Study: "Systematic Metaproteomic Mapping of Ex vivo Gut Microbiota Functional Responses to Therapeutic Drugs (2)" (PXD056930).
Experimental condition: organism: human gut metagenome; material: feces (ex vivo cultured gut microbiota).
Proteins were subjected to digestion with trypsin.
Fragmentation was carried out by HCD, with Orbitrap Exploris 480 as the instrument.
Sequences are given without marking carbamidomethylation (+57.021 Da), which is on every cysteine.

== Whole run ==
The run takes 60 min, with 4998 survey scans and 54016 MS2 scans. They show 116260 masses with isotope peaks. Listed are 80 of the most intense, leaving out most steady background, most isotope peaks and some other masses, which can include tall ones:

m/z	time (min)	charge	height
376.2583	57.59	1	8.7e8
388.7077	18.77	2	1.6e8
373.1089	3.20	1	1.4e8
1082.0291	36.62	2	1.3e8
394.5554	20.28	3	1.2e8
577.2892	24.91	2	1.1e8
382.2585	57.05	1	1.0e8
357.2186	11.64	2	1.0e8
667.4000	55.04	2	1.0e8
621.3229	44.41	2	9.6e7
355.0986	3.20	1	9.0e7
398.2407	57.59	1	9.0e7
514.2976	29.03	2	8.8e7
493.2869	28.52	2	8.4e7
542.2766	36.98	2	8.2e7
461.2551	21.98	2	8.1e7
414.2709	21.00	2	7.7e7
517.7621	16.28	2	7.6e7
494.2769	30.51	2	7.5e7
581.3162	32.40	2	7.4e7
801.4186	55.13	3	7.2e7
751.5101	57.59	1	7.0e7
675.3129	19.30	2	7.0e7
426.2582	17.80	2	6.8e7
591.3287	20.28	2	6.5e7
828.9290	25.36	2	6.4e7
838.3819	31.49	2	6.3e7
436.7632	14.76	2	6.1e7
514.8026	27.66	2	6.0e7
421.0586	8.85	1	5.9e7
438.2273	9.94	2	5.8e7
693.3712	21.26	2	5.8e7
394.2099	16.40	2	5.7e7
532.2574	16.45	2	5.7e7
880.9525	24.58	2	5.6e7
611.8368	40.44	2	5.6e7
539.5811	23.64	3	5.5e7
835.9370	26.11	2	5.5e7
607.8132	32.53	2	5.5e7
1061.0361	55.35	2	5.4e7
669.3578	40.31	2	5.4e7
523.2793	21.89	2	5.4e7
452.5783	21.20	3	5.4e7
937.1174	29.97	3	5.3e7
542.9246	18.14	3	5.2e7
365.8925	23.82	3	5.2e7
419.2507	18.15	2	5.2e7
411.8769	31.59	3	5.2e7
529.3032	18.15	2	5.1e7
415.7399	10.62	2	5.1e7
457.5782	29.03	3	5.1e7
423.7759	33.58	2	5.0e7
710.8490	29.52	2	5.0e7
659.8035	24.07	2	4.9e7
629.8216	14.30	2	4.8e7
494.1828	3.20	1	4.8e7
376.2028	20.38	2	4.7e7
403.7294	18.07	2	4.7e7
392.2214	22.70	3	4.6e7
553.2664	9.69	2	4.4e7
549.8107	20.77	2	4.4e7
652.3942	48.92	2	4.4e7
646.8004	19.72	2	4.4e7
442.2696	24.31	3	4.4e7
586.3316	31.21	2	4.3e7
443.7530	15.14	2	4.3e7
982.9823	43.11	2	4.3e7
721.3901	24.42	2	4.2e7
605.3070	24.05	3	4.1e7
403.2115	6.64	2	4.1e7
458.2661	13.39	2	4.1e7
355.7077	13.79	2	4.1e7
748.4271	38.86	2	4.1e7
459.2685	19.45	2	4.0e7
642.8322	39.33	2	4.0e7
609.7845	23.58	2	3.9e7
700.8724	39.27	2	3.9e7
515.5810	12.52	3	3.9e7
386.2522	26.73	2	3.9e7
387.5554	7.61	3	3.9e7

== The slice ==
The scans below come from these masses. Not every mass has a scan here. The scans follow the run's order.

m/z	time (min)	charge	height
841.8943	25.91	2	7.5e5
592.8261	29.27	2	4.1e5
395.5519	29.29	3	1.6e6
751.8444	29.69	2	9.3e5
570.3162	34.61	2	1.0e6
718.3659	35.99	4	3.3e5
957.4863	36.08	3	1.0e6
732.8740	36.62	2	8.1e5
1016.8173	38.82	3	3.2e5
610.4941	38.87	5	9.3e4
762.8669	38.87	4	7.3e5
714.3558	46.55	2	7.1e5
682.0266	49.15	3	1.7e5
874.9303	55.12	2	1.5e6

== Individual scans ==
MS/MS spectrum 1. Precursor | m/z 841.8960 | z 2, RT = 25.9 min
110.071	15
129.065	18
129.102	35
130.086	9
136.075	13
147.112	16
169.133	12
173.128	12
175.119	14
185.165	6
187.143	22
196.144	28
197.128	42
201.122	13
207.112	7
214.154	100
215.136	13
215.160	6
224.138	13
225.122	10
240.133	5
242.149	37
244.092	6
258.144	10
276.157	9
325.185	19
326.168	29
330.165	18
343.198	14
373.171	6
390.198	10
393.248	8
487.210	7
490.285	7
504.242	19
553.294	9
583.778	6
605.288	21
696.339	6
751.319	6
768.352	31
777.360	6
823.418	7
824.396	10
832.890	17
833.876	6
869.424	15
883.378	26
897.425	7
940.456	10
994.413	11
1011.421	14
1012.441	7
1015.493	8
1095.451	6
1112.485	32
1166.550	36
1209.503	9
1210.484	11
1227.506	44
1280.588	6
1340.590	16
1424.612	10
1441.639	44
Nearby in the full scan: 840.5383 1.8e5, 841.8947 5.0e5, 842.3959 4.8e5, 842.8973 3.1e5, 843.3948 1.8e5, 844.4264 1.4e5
Matched peaks: y1 (147.112); y2 (276.157); y3 (390.198); y4 (504.242); y5 (605.288); y6 (768.352); y7 (883.378); y8 (1011.421); y9 (1112.485); y10 (1227.506); y11 (1340.590); y12 (1441.639); b2 (242.149); b3 (343.198); y1-H2O (129.102); y1-NH3 (130.086); y2-H2O (258.144); y3-NH3 (373.171); y4-NH3 (487.210); y6-NH3 (751.319); y8-NH3 (994.413); y9-NH3 (1095.451); y10-H2O (1209.503); y10-NH3 (1210.484); y12-NH3 (1424.612); b2-H2O (224.138); b2-NH3 (225.122); b3-H2O (325.185); b3-NH3 (326.168); b5-H2O (553.294); b8-H2O (897.425); a2 (214.154); parent-H2O 2+ (832.890); int QD (244.092); int TLD (330.165); Y immonium (136.075)
Proposed sequence: QITLDTQDYTNNEK, probability 0.99

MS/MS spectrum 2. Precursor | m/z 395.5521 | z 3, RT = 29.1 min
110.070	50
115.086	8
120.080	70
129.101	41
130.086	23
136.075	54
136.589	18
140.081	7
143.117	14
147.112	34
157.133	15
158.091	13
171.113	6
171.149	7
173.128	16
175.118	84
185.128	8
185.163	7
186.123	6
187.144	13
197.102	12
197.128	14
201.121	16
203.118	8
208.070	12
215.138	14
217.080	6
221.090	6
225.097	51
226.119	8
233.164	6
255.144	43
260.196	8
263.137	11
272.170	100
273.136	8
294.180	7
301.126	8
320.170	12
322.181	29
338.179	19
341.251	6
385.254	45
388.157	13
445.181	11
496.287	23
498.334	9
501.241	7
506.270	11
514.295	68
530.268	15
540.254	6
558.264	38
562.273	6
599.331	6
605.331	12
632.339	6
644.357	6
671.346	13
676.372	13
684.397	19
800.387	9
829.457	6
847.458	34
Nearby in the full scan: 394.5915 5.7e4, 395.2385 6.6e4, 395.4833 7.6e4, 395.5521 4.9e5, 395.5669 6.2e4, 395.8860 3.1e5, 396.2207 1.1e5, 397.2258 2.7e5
Matched peaks: y1 (175.118); y2 (272.170); y2 2+ (136.589); y3 (385.254); y4 (514.295); y6 (684.397); y7 (847.458); b2 (201.121); b3 (338.179); b4 (501.241); b5 (558.264); b6 (671.346); b7 (800.387); y1-NH3 (158.091); y2-NH3 (255.144); y4-H2O (496.287); y7-H2O (829.457); b3-H2O (320.170); b5-H2O (540.254); a2 (173.128); a5 (530.268); int GI-CO (143.117); int GI (171.113); int SH-CO (197.102); int YG (221.090); int SH (225.097); int HY (301.126); int SHY (388.157); int SHYG (445.181); H immonium (110.070); Y immonium (136.075)
Proposed sequence: LSHYGIELPR, probability 0.99

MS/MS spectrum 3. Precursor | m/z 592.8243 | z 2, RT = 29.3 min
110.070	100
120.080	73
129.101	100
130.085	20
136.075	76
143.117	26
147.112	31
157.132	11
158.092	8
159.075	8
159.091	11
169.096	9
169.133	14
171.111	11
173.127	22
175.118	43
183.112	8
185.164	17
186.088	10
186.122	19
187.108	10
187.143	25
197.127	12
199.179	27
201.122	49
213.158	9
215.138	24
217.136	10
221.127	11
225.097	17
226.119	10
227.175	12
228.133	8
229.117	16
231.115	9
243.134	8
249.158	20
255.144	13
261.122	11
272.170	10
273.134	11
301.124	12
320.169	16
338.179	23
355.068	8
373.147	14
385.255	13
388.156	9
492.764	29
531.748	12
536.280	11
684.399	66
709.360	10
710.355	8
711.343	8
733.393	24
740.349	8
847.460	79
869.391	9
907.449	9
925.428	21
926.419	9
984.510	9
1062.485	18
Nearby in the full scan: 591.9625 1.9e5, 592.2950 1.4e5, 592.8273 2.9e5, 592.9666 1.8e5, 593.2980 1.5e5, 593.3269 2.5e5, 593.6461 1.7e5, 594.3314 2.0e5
Same neutral mass as scan 2, at another charge and at about the same time. Recurring here: scan 2's b2, b3, y1, y2, y3, y6 and y7.
Matched peaks: y1 (175.118); y2 (272.170); y3 (385.255); y6 (684.399); y7 (847.460); y8 (984.510); y8 2+ (492.764); y9 2+ (536.280); b2 (201.122); b3 (338.179); y1-NH3 (158.092); y2-NH3 (255.144); b2-H2O (183.112); b3-H2O (320.169); a2 (173.127); int GI-CO (143.117); int GI (171.111); int IE-CO (215.138); int SH (225.097); int IE (243.134); int SHY (388.156); H immonium (110.070); Y immonium (136.075)
Proposed sequence: LSHYGIELPR, probability 0.99

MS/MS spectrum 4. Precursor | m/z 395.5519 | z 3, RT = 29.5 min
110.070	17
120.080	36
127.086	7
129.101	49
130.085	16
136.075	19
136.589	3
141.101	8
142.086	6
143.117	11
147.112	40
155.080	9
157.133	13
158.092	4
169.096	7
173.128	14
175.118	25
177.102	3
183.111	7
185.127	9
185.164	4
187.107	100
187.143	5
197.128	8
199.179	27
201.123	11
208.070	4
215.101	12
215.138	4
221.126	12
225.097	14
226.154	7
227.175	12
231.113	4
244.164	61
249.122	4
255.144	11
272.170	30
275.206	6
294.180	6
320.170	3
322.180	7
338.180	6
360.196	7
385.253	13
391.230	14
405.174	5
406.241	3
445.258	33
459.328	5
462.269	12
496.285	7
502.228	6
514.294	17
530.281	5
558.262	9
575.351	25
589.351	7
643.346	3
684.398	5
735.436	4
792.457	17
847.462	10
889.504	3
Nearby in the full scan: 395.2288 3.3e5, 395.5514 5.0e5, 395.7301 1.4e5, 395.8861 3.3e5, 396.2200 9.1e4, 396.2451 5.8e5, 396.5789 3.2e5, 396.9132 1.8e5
Same neutral mass as scan 3, in a different charge state and at about the same time. Recurring here: that scan's b2, b3, y1, y2, y3, y6 and y7.
Matched peaks: y1 (175.118); y2 (272.170); y2 2+ (136.589); y3 (385.253); y4 (514.294); y6 (684.398); y7 (847.462); b2 (201.123); b3 (338.180); b5 (558.262); y1-NH3 (158.092); y2-NH3 (255.144); y4-H2O (496.285); b2-H2O (183.111); b3-H2O (320.170); a2 (173.128); H immonium (110.070); Y immonium (136.075)
Proposed sequence: LSHYGIELPR, probability 0.99

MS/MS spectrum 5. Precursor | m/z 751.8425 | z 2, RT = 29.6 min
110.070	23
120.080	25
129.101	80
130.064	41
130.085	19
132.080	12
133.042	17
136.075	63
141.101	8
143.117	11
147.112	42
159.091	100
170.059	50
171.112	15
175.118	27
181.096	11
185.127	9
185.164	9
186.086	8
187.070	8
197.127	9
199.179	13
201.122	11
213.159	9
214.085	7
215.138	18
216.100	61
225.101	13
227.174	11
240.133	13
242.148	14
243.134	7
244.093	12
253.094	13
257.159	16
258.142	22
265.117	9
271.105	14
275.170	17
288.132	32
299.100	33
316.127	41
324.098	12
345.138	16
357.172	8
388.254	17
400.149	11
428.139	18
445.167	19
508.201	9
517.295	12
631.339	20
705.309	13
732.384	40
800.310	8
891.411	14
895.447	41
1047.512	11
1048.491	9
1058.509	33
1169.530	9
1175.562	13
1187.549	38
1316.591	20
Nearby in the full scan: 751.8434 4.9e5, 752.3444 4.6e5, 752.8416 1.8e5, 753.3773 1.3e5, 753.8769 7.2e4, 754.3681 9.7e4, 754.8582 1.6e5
Matched peaks: y1 (147.112); y2 (275.170); y3 (388.254); y4 (517.295); y5 (631.339); y6 (732.384); y7 (895.447); y8 (1058.509); y9 (1187.549); y10 (1316.591); b2 (316.127); b3 (445.167); y1-H2O (129.101); y1-NH3 (130.085); y2-H2O (257.159); y2-NH3 (258.142); y9-H2O (1169.530); a2 (288.132); int EI-CO (215.138); int IQ (242.148); int EI (243.134); int NE (244.093); int YT (265.117); int TNE (345.138); int NEI (357.172); int YTNE (508.201); Y immonium (136.075); W immonium (159.091)
Proposed sequence: WEEYYTNEIQK, probability 0.99

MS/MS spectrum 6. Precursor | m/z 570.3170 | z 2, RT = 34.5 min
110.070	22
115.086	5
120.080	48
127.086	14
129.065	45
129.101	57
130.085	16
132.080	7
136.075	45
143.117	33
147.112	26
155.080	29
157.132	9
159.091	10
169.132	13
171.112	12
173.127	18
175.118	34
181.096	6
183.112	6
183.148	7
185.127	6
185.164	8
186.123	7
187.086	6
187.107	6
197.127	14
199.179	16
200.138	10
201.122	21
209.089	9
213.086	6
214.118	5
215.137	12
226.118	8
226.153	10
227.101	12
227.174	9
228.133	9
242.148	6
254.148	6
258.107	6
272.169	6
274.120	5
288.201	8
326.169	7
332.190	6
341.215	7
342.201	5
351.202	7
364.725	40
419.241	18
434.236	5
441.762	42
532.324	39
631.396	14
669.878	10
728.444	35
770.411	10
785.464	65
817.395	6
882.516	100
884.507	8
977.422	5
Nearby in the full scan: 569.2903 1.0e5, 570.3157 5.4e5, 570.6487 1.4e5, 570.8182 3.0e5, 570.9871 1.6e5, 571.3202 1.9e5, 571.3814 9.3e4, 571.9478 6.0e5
Matched peaks: y1 (175.118); y2 (288.201); y3 (419.241); y4 (532.324); y5 (631.396); y6 (728.444); y6 2+ (364.725); y7 (785.464); y8 (882.516); y8 2+ (441.762); b2 (129.065); b3 (258.107); int PG-CO (127.086); int PG (155.080); int PV-CO (169.132); int PV (197.127); int EP-H2O (209.089); int EP (227.101); int GPV (254.148); int PGPV (351.202)
Proposed sequence: GAEPGPVLMLR, probability 0.99

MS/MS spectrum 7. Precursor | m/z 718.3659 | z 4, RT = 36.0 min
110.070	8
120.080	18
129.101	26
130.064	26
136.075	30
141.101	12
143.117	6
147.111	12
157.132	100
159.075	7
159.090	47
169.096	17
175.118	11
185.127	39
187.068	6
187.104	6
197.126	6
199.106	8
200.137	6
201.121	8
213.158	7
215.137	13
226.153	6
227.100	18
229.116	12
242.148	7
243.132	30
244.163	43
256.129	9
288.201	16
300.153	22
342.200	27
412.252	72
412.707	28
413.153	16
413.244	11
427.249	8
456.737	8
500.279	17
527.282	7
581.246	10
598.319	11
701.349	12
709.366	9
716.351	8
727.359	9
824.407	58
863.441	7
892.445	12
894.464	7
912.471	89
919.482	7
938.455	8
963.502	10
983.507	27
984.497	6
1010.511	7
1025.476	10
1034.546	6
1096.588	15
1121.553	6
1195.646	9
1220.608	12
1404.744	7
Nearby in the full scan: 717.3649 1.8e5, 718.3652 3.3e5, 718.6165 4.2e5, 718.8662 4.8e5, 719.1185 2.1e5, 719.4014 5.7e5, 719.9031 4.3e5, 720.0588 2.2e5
Matched peaks: y1 (147.111); y2 (244.163); y4 (412.252); y6 (598.319); y7 (727.359); y8 (824.407); y8 2+ (412.707); y9 (938.455); y10 (1025.476); b2 (185.127); b3 (300.153); b6 (527.282); b14 (1404.744); y1-H2O (129.101); y2-H2O (226.153); a2 (157.132); int PA-CO (141.101); int AS (159.075); int PA (169.096); int DA (187.068); int VP (197.126); int PE-CO (199.106); int ID-CO (201.121); int PE (227.100); int ID (229.116); int PAS (256.129); H immonium (110.070); W immonium (159.090)
Proposed sequence: AIDAGVDAIHKVDVPASWSNPEADPAPK, probability 0.90

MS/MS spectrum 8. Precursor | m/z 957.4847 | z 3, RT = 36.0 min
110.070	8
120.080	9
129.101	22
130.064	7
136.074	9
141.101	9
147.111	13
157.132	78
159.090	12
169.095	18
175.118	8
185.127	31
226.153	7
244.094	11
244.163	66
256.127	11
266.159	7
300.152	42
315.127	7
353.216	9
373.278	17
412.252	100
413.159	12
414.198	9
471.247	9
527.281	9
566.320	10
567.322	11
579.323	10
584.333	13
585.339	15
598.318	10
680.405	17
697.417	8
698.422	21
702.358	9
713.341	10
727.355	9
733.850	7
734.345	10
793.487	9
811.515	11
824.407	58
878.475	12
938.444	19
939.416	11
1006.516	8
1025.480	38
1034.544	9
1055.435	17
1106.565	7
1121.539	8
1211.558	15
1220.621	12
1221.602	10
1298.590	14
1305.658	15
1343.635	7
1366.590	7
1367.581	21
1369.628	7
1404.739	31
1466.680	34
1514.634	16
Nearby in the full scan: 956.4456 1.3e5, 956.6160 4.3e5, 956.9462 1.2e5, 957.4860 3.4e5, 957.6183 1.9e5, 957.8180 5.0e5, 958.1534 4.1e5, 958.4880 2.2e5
Same neutral mass as scan 7, at another charge and at about the same time. Recurring here: scan 7's y1, y2, y4, y6, y7, y8, y9 and y10.
Matched peaks: y1 (147.111); y2 (244.163); y4 (412.252); y6 (598.318); y7 (727.355); y8 (824.407); y9 (938.444); y10 (1025.480); y11 (1211.558); y12 (1298.590); y13 (1369.628); y14 (1466.680); y26 2+ (1343.635); b2 (185.127); b3 (300.152); b6 (527.281); b8 (713.341); b13 (1305.658); b14 (1404.739); y1-H2O (129.101); y2-H2O (226.153); a2 (157.132); int PA-CO (141.101); int PA (169.095); int PAS (256.127); int HK (266.159); H immonium (110.070); W immonium (159.090)
Proposed sequence: AIDAGVDAIHKVDVPASWSNPEADPAPK, probability 0.99

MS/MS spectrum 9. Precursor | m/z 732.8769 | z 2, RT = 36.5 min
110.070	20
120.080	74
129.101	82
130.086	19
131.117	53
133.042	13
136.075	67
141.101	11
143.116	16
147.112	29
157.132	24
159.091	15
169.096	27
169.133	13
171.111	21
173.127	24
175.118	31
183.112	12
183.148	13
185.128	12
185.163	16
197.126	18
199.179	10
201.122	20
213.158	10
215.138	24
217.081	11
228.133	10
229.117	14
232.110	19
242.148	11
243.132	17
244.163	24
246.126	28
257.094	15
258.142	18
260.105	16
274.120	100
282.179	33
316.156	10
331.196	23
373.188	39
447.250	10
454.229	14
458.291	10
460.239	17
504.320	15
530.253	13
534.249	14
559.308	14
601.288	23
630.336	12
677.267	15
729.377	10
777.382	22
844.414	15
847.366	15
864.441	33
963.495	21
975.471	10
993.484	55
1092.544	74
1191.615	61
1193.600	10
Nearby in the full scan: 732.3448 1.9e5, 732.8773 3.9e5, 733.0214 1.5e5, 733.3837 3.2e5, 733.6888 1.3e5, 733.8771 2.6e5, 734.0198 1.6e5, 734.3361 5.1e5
Matched peaks: y1 (147.112); y2 (244.163); y3 (331.196); y4 (460.239); y5 (559.308); y6 (630.336); y8 (864.441); y9 (993.484); y10 (1092.544); y11 (1191.615); b2 (274.120); b3 (373.188); y1-H2O (129.101); y1-NH3 (130.086); y9-H2O (975.471); a2 (246.126); F immonium (120.080); C(cam) immonium (133.042)
Proposed sequence: LCVVESFAVESPK, probability 0.99

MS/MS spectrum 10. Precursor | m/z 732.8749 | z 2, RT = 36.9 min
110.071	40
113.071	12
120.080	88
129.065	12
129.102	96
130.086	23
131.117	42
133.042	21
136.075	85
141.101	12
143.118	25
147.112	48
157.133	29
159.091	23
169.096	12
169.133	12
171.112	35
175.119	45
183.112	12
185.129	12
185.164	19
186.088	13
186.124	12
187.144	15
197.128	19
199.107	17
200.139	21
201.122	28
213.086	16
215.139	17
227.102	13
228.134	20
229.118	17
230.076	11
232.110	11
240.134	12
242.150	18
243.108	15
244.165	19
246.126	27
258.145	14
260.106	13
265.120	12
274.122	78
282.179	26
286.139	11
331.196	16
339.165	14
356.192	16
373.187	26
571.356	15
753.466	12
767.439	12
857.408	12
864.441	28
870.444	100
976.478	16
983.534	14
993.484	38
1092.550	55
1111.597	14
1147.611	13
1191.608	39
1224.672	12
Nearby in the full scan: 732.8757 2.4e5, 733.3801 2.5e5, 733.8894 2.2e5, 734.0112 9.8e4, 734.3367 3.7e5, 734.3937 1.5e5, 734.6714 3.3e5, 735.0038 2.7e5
Same precursor as scan 9 and at about the same time. Shared peaks include that scan's b3, y1, y2, y3, y8, y9, y10 and y11.
Matched peaks: y1 (147.112); y2 (244.165); y3 (331.196); y8 (864.441); y9 (993.484); y10 (1092.550); y11 (1191.608); b2 (274.122); b3 (373.187); y1-H2O (129.102); y1-NH3 (130.086); a2 (246.126); F immonium (120.080); C(cam) immonium (133.042)
Proposed sequence: LCVVESFAVESPK, probability 0.99

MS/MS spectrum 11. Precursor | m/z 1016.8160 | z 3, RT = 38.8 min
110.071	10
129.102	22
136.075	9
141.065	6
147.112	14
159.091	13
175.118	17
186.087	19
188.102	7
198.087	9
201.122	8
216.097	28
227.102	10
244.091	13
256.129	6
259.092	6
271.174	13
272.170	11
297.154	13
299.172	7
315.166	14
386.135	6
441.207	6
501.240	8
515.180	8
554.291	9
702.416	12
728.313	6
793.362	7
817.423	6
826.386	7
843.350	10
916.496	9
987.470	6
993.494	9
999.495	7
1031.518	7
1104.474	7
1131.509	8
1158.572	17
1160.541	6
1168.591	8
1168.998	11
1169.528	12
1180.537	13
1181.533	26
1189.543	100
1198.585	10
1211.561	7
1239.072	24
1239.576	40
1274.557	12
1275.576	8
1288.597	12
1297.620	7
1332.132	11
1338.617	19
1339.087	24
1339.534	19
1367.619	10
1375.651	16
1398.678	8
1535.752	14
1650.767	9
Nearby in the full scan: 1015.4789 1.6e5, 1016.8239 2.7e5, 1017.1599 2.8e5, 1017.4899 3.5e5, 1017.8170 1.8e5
Matched peaks: y1 (175.118); y6 (702.416); y8 (916.496); y9 (1031.518); y10 (1168.591); y11 (1297.620); y13 (1535.752); y17 2+ (987.470); y20 2+ (1189.543); y21 2+ (1239.072); y22 2+ (1288.597); y23 2+ (1332.132); y24 2+ (1375.651); b3 (186.087); b4 (299.172); b14 (1398.678); b16 (1650.767); y20-H2O 2+ (1180.537); b7-H2O (554.291); a4 (271.174); int PFCSHV (728.313); H immonium (110.071); y21 2+ isotope (1239.576)
Proposed sequence: GGAISSVVPFCSHVDHTEHDVDVIVSER, probability 0.99

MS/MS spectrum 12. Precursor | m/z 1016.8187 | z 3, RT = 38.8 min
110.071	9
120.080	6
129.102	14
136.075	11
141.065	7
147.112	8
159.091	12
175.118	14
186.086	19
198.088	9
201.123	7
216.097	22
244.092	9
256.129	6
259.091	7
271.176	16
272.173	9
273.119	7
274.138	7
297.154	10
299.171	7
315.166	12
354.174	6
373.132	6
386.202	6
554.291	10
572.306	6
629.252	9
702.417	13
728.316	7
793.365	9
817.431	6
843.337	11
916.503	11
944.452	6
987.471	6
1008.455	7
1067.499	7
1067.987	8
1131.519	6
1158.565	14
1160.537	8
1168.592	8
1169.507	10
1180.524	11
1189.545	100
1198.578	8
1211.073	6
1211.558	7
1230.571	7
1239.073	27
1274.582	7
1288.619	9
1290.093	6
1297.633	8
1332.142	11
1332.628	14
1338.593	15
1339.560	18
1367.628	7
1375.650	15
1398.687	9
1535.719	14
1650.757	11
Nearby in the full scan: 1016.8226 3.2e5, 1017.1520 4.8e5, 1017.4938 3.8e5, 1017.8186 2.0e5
Same precursor as scan 11 and at about the same time. Shared peaks include scan 11's y11, y13, y17 2+, y20 2+, y21 2+, y22 2+, y23 2+ and y24 2+.
Matched peaks: y1 (175.118); y6 (702.417); y7 (817.431); y8 (916.503); y10 (1168.592); y11 (1297.633); y13 (1535.719); y17 2+ (987.471); y18 2+ (1067.499); y20 2+ (1189.545); y21 2+ (1239.073); y22 2+ (1288.619); y23 2+ (1332.142); y24 2+ (1375.650); b3 (186.086); b4 (299.171); b5 (386.202); b7 (572.306); b14 (1398.687); b16 (1650.757); y20-H2O 2+ (1180.524); y21-NH3 2+ (1230.571); b7-H2O (554.291); a4 (271.176); int IS (201.123); int SSV-H2O (256.129); int SSV (274.138); int PFCSH (629.252); int PFCSHV (728.316); H immonium (110.071); F immonium (120.080)
Proposed sequence: GGAISSVVPFCSHVDHTEHDVDVIVSER, probability 0.99

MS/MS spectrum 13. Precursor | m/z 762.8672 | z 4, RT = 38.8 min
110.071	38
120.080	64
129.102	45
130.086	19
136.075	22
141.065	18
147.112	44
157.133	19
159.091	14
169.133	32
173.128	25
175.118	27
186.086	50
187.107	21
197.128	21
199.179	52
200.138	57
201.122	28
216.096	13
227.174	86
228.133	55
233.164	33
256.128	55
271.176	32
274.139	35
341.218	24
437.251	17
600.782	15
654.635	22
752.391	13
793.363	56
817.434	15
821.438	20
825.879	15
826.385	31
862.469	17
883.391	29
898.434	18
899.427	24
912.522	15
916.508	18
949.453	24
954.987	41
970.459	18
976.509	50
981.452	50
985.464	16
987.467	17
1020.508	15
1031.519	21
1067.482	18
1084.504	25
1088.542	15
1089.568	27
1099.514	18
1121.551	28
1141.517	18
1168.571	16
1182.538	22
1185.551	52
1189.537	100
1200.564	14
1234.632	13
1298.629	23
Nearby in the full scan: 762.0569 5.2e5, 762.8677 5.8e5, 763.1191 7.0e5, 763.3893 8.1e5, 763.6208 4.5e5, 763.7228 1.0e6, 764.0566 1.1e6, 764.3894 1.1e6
The same neutral mass as scan 12, at another charge and at about the same time. Shared peaks include that scan's b3, y1, y7, y8, y17 2+, y18 2+ and y20 2+.
Matched peaks: y1 (175.118); y7 (817.434); y8 (916.508); y17 2+ (987.467); y18 2+ (1067.482); y20 2+ (1189.537); y20 3+ (793.363); y21 3+ (826.385); b3 (186.086); b16 2+ (825.879); int SSV-H2O (256.128); int SSV (274.139); H immonium (110.071); F immonium (120.080)
Proposed sequence: GGAISSVVPFCSHVDHTEHDVDVIVSER, probability 0.90

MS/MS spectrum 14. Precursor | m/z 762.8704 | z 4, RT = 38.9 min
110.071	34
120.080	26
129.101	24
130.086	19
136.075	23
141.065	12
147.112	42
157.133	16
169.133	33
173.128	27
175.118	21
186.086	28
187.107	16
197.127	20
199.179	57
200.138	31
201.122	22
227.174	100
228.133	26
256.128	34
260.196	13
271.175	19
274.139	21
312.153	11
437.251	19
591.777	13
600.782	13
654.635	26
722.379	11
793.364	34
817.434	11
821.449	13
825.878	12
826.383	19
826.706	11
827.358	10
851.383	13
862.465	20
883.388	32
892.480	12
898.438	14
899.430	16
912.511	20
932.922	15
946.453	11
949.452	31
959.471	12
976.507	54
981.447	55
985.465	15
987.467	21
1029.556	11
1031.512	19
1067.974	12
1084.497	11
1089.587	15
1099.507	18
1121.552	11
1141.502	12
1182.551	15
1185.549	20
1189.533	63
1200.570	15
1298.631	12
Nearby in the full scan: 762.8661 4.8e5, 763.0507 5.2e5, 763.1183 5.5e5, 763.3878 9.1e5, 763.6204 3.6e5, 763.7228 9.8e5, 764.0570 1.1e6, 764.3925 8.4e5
Same precursor as scan 13 and at about the same time. Recurring here: scan 13's b3, b16 2+, y1, y7, y17 2+, y20 2+, y20 3+ and y21 3+.
Matched peaks: y1 (175.118); y7 (817.434); y9 (1031.512); y17 2+ (987.467); y20 2+ (1189.533); y20 3+ (793.364); y21 3+ (826.383); b3 (186.086); b16 2+ (825.878); H immonium (110.071); F immonium (120.080)
Proposed sequence: GGAISSVVPFCSHVDHTEHDVDVIVSER, probability 0.90

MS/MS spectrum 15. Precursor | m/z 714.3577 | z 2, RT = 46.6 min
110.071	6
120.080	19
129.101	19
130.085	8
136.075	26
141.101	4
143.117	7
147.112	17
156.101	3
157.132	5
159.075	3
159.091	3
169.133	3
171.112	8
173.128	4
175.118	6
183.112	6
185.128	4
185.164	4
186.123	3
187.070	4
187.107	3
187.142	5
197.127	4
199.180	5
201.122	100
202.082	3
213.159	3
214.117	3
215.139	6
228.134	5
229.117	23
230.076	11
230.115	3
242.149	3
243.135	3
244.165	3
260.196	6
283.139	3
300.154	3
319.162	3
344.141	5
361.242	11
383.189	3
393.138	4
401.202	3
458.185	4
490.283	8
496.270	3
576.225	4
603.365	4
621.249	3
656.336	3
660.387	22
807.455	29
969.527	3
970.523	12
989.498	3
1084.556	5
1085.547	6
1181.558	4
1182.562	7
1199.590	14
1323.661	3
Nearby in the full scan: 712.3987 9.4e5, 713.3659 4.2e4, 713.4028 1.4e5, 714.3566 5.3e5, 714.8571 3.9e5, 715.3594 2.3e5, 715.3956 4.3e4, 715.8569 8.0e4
Matched peaks: y1 (147.112); y2 (260.196); y3 (361.242); y4 (490.283); y5 (603.365); y6 (660.387); y7 (807.455); y8 (970.523); y9 (1084.556); y10 (1199.590); b2 (229.117); b3 (344.141); b4 (458.185); b5 (621.249); y1-H2O (129.101); y1-NH3 (130.085); y10-NH3 (1182.562); a2 (201.122); int GL-CO (143.117); int GL (171.112); int TL-CO (187.142); int TL-H2O (197.127); int DN-CO (202.082); int TL (215.139); int DN (230.076); int GLE (300.154); int DNY (393.138); int GLET (401.202); F immonium (120.080); Y immonium (136.075)
Proposed sequence: DIDNYFGLETLK, probability 0.99

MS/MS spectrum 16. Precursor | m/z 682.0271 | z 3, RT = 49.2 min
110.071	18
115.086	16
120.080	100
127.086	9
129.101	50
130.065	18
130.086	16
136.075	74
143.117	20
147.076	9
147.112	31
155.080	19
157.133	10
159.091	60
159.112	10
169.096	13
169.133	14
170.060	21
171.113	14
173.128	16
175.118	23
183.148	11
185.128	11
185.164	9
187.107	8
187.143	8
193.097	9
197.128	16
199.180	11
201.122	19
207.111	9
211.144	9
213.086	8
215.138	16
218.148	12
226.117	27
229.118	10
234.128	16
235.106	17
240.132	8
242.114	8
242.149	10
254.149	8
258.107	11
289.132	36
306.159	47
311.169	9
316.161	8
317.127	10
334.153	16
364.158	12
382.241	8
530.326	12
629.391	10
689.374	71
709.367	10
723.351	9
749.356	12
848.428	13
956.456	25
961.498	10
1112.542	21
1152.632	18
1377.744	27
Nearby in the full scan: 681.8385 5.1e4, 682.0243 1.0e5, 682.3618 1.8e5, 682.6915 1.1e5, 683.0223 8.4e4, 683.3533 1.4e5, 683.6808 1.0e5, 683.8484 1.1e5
Matched peaks: y1 (147.112); y2 (218.148); y5 (530.326); y6 (629.391); y11 (1152.632); y13 (1377.744); y13 2+ (689.374); b2 (334.153); y1-H2O (129.101); y1-NH3 (130.086); y2-NH3 (201.122); b13-NH3 2+ (749.356); a2 (306.159); H immonium (110.071); F immonium (120.080); W immonium (159.091)
Proposed sequence: WFFSVPQSDAHLVLAQAK, probability 0.90

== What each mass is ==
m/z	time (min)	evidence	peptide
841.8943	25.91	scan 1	QITLDTQDYTNNEK
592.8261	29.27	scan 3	LSHYGIELPR
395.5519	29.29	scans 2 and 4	LSHYGIELPR
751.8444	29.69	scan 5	WEEYYTNEIQK
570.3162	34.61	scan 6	GAEPGPVLMLR
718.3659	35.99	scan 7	AIDAGVDAIHKVDVPASWSNPEADPAPK
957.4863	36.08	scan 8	AIDAGVDAIHKVDVPASWSNPEADPAPK
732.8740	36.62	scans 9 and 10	LCVVESFAVESPK
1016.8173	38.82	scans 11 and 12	GGAISSVVPFCSHVDHTEHDVDVIVSER
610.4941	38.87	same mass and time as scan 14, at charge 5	GGAISSVVPFCSHVDHTEHDVDVIVSER
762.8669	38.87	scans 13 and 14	GGAISSVVPFCSHVDHTEHDVDVIVSER
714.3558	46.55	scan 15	DIDNYFGLETLK
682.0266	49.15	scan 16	WFFSVPQSDAHLVLAQAK
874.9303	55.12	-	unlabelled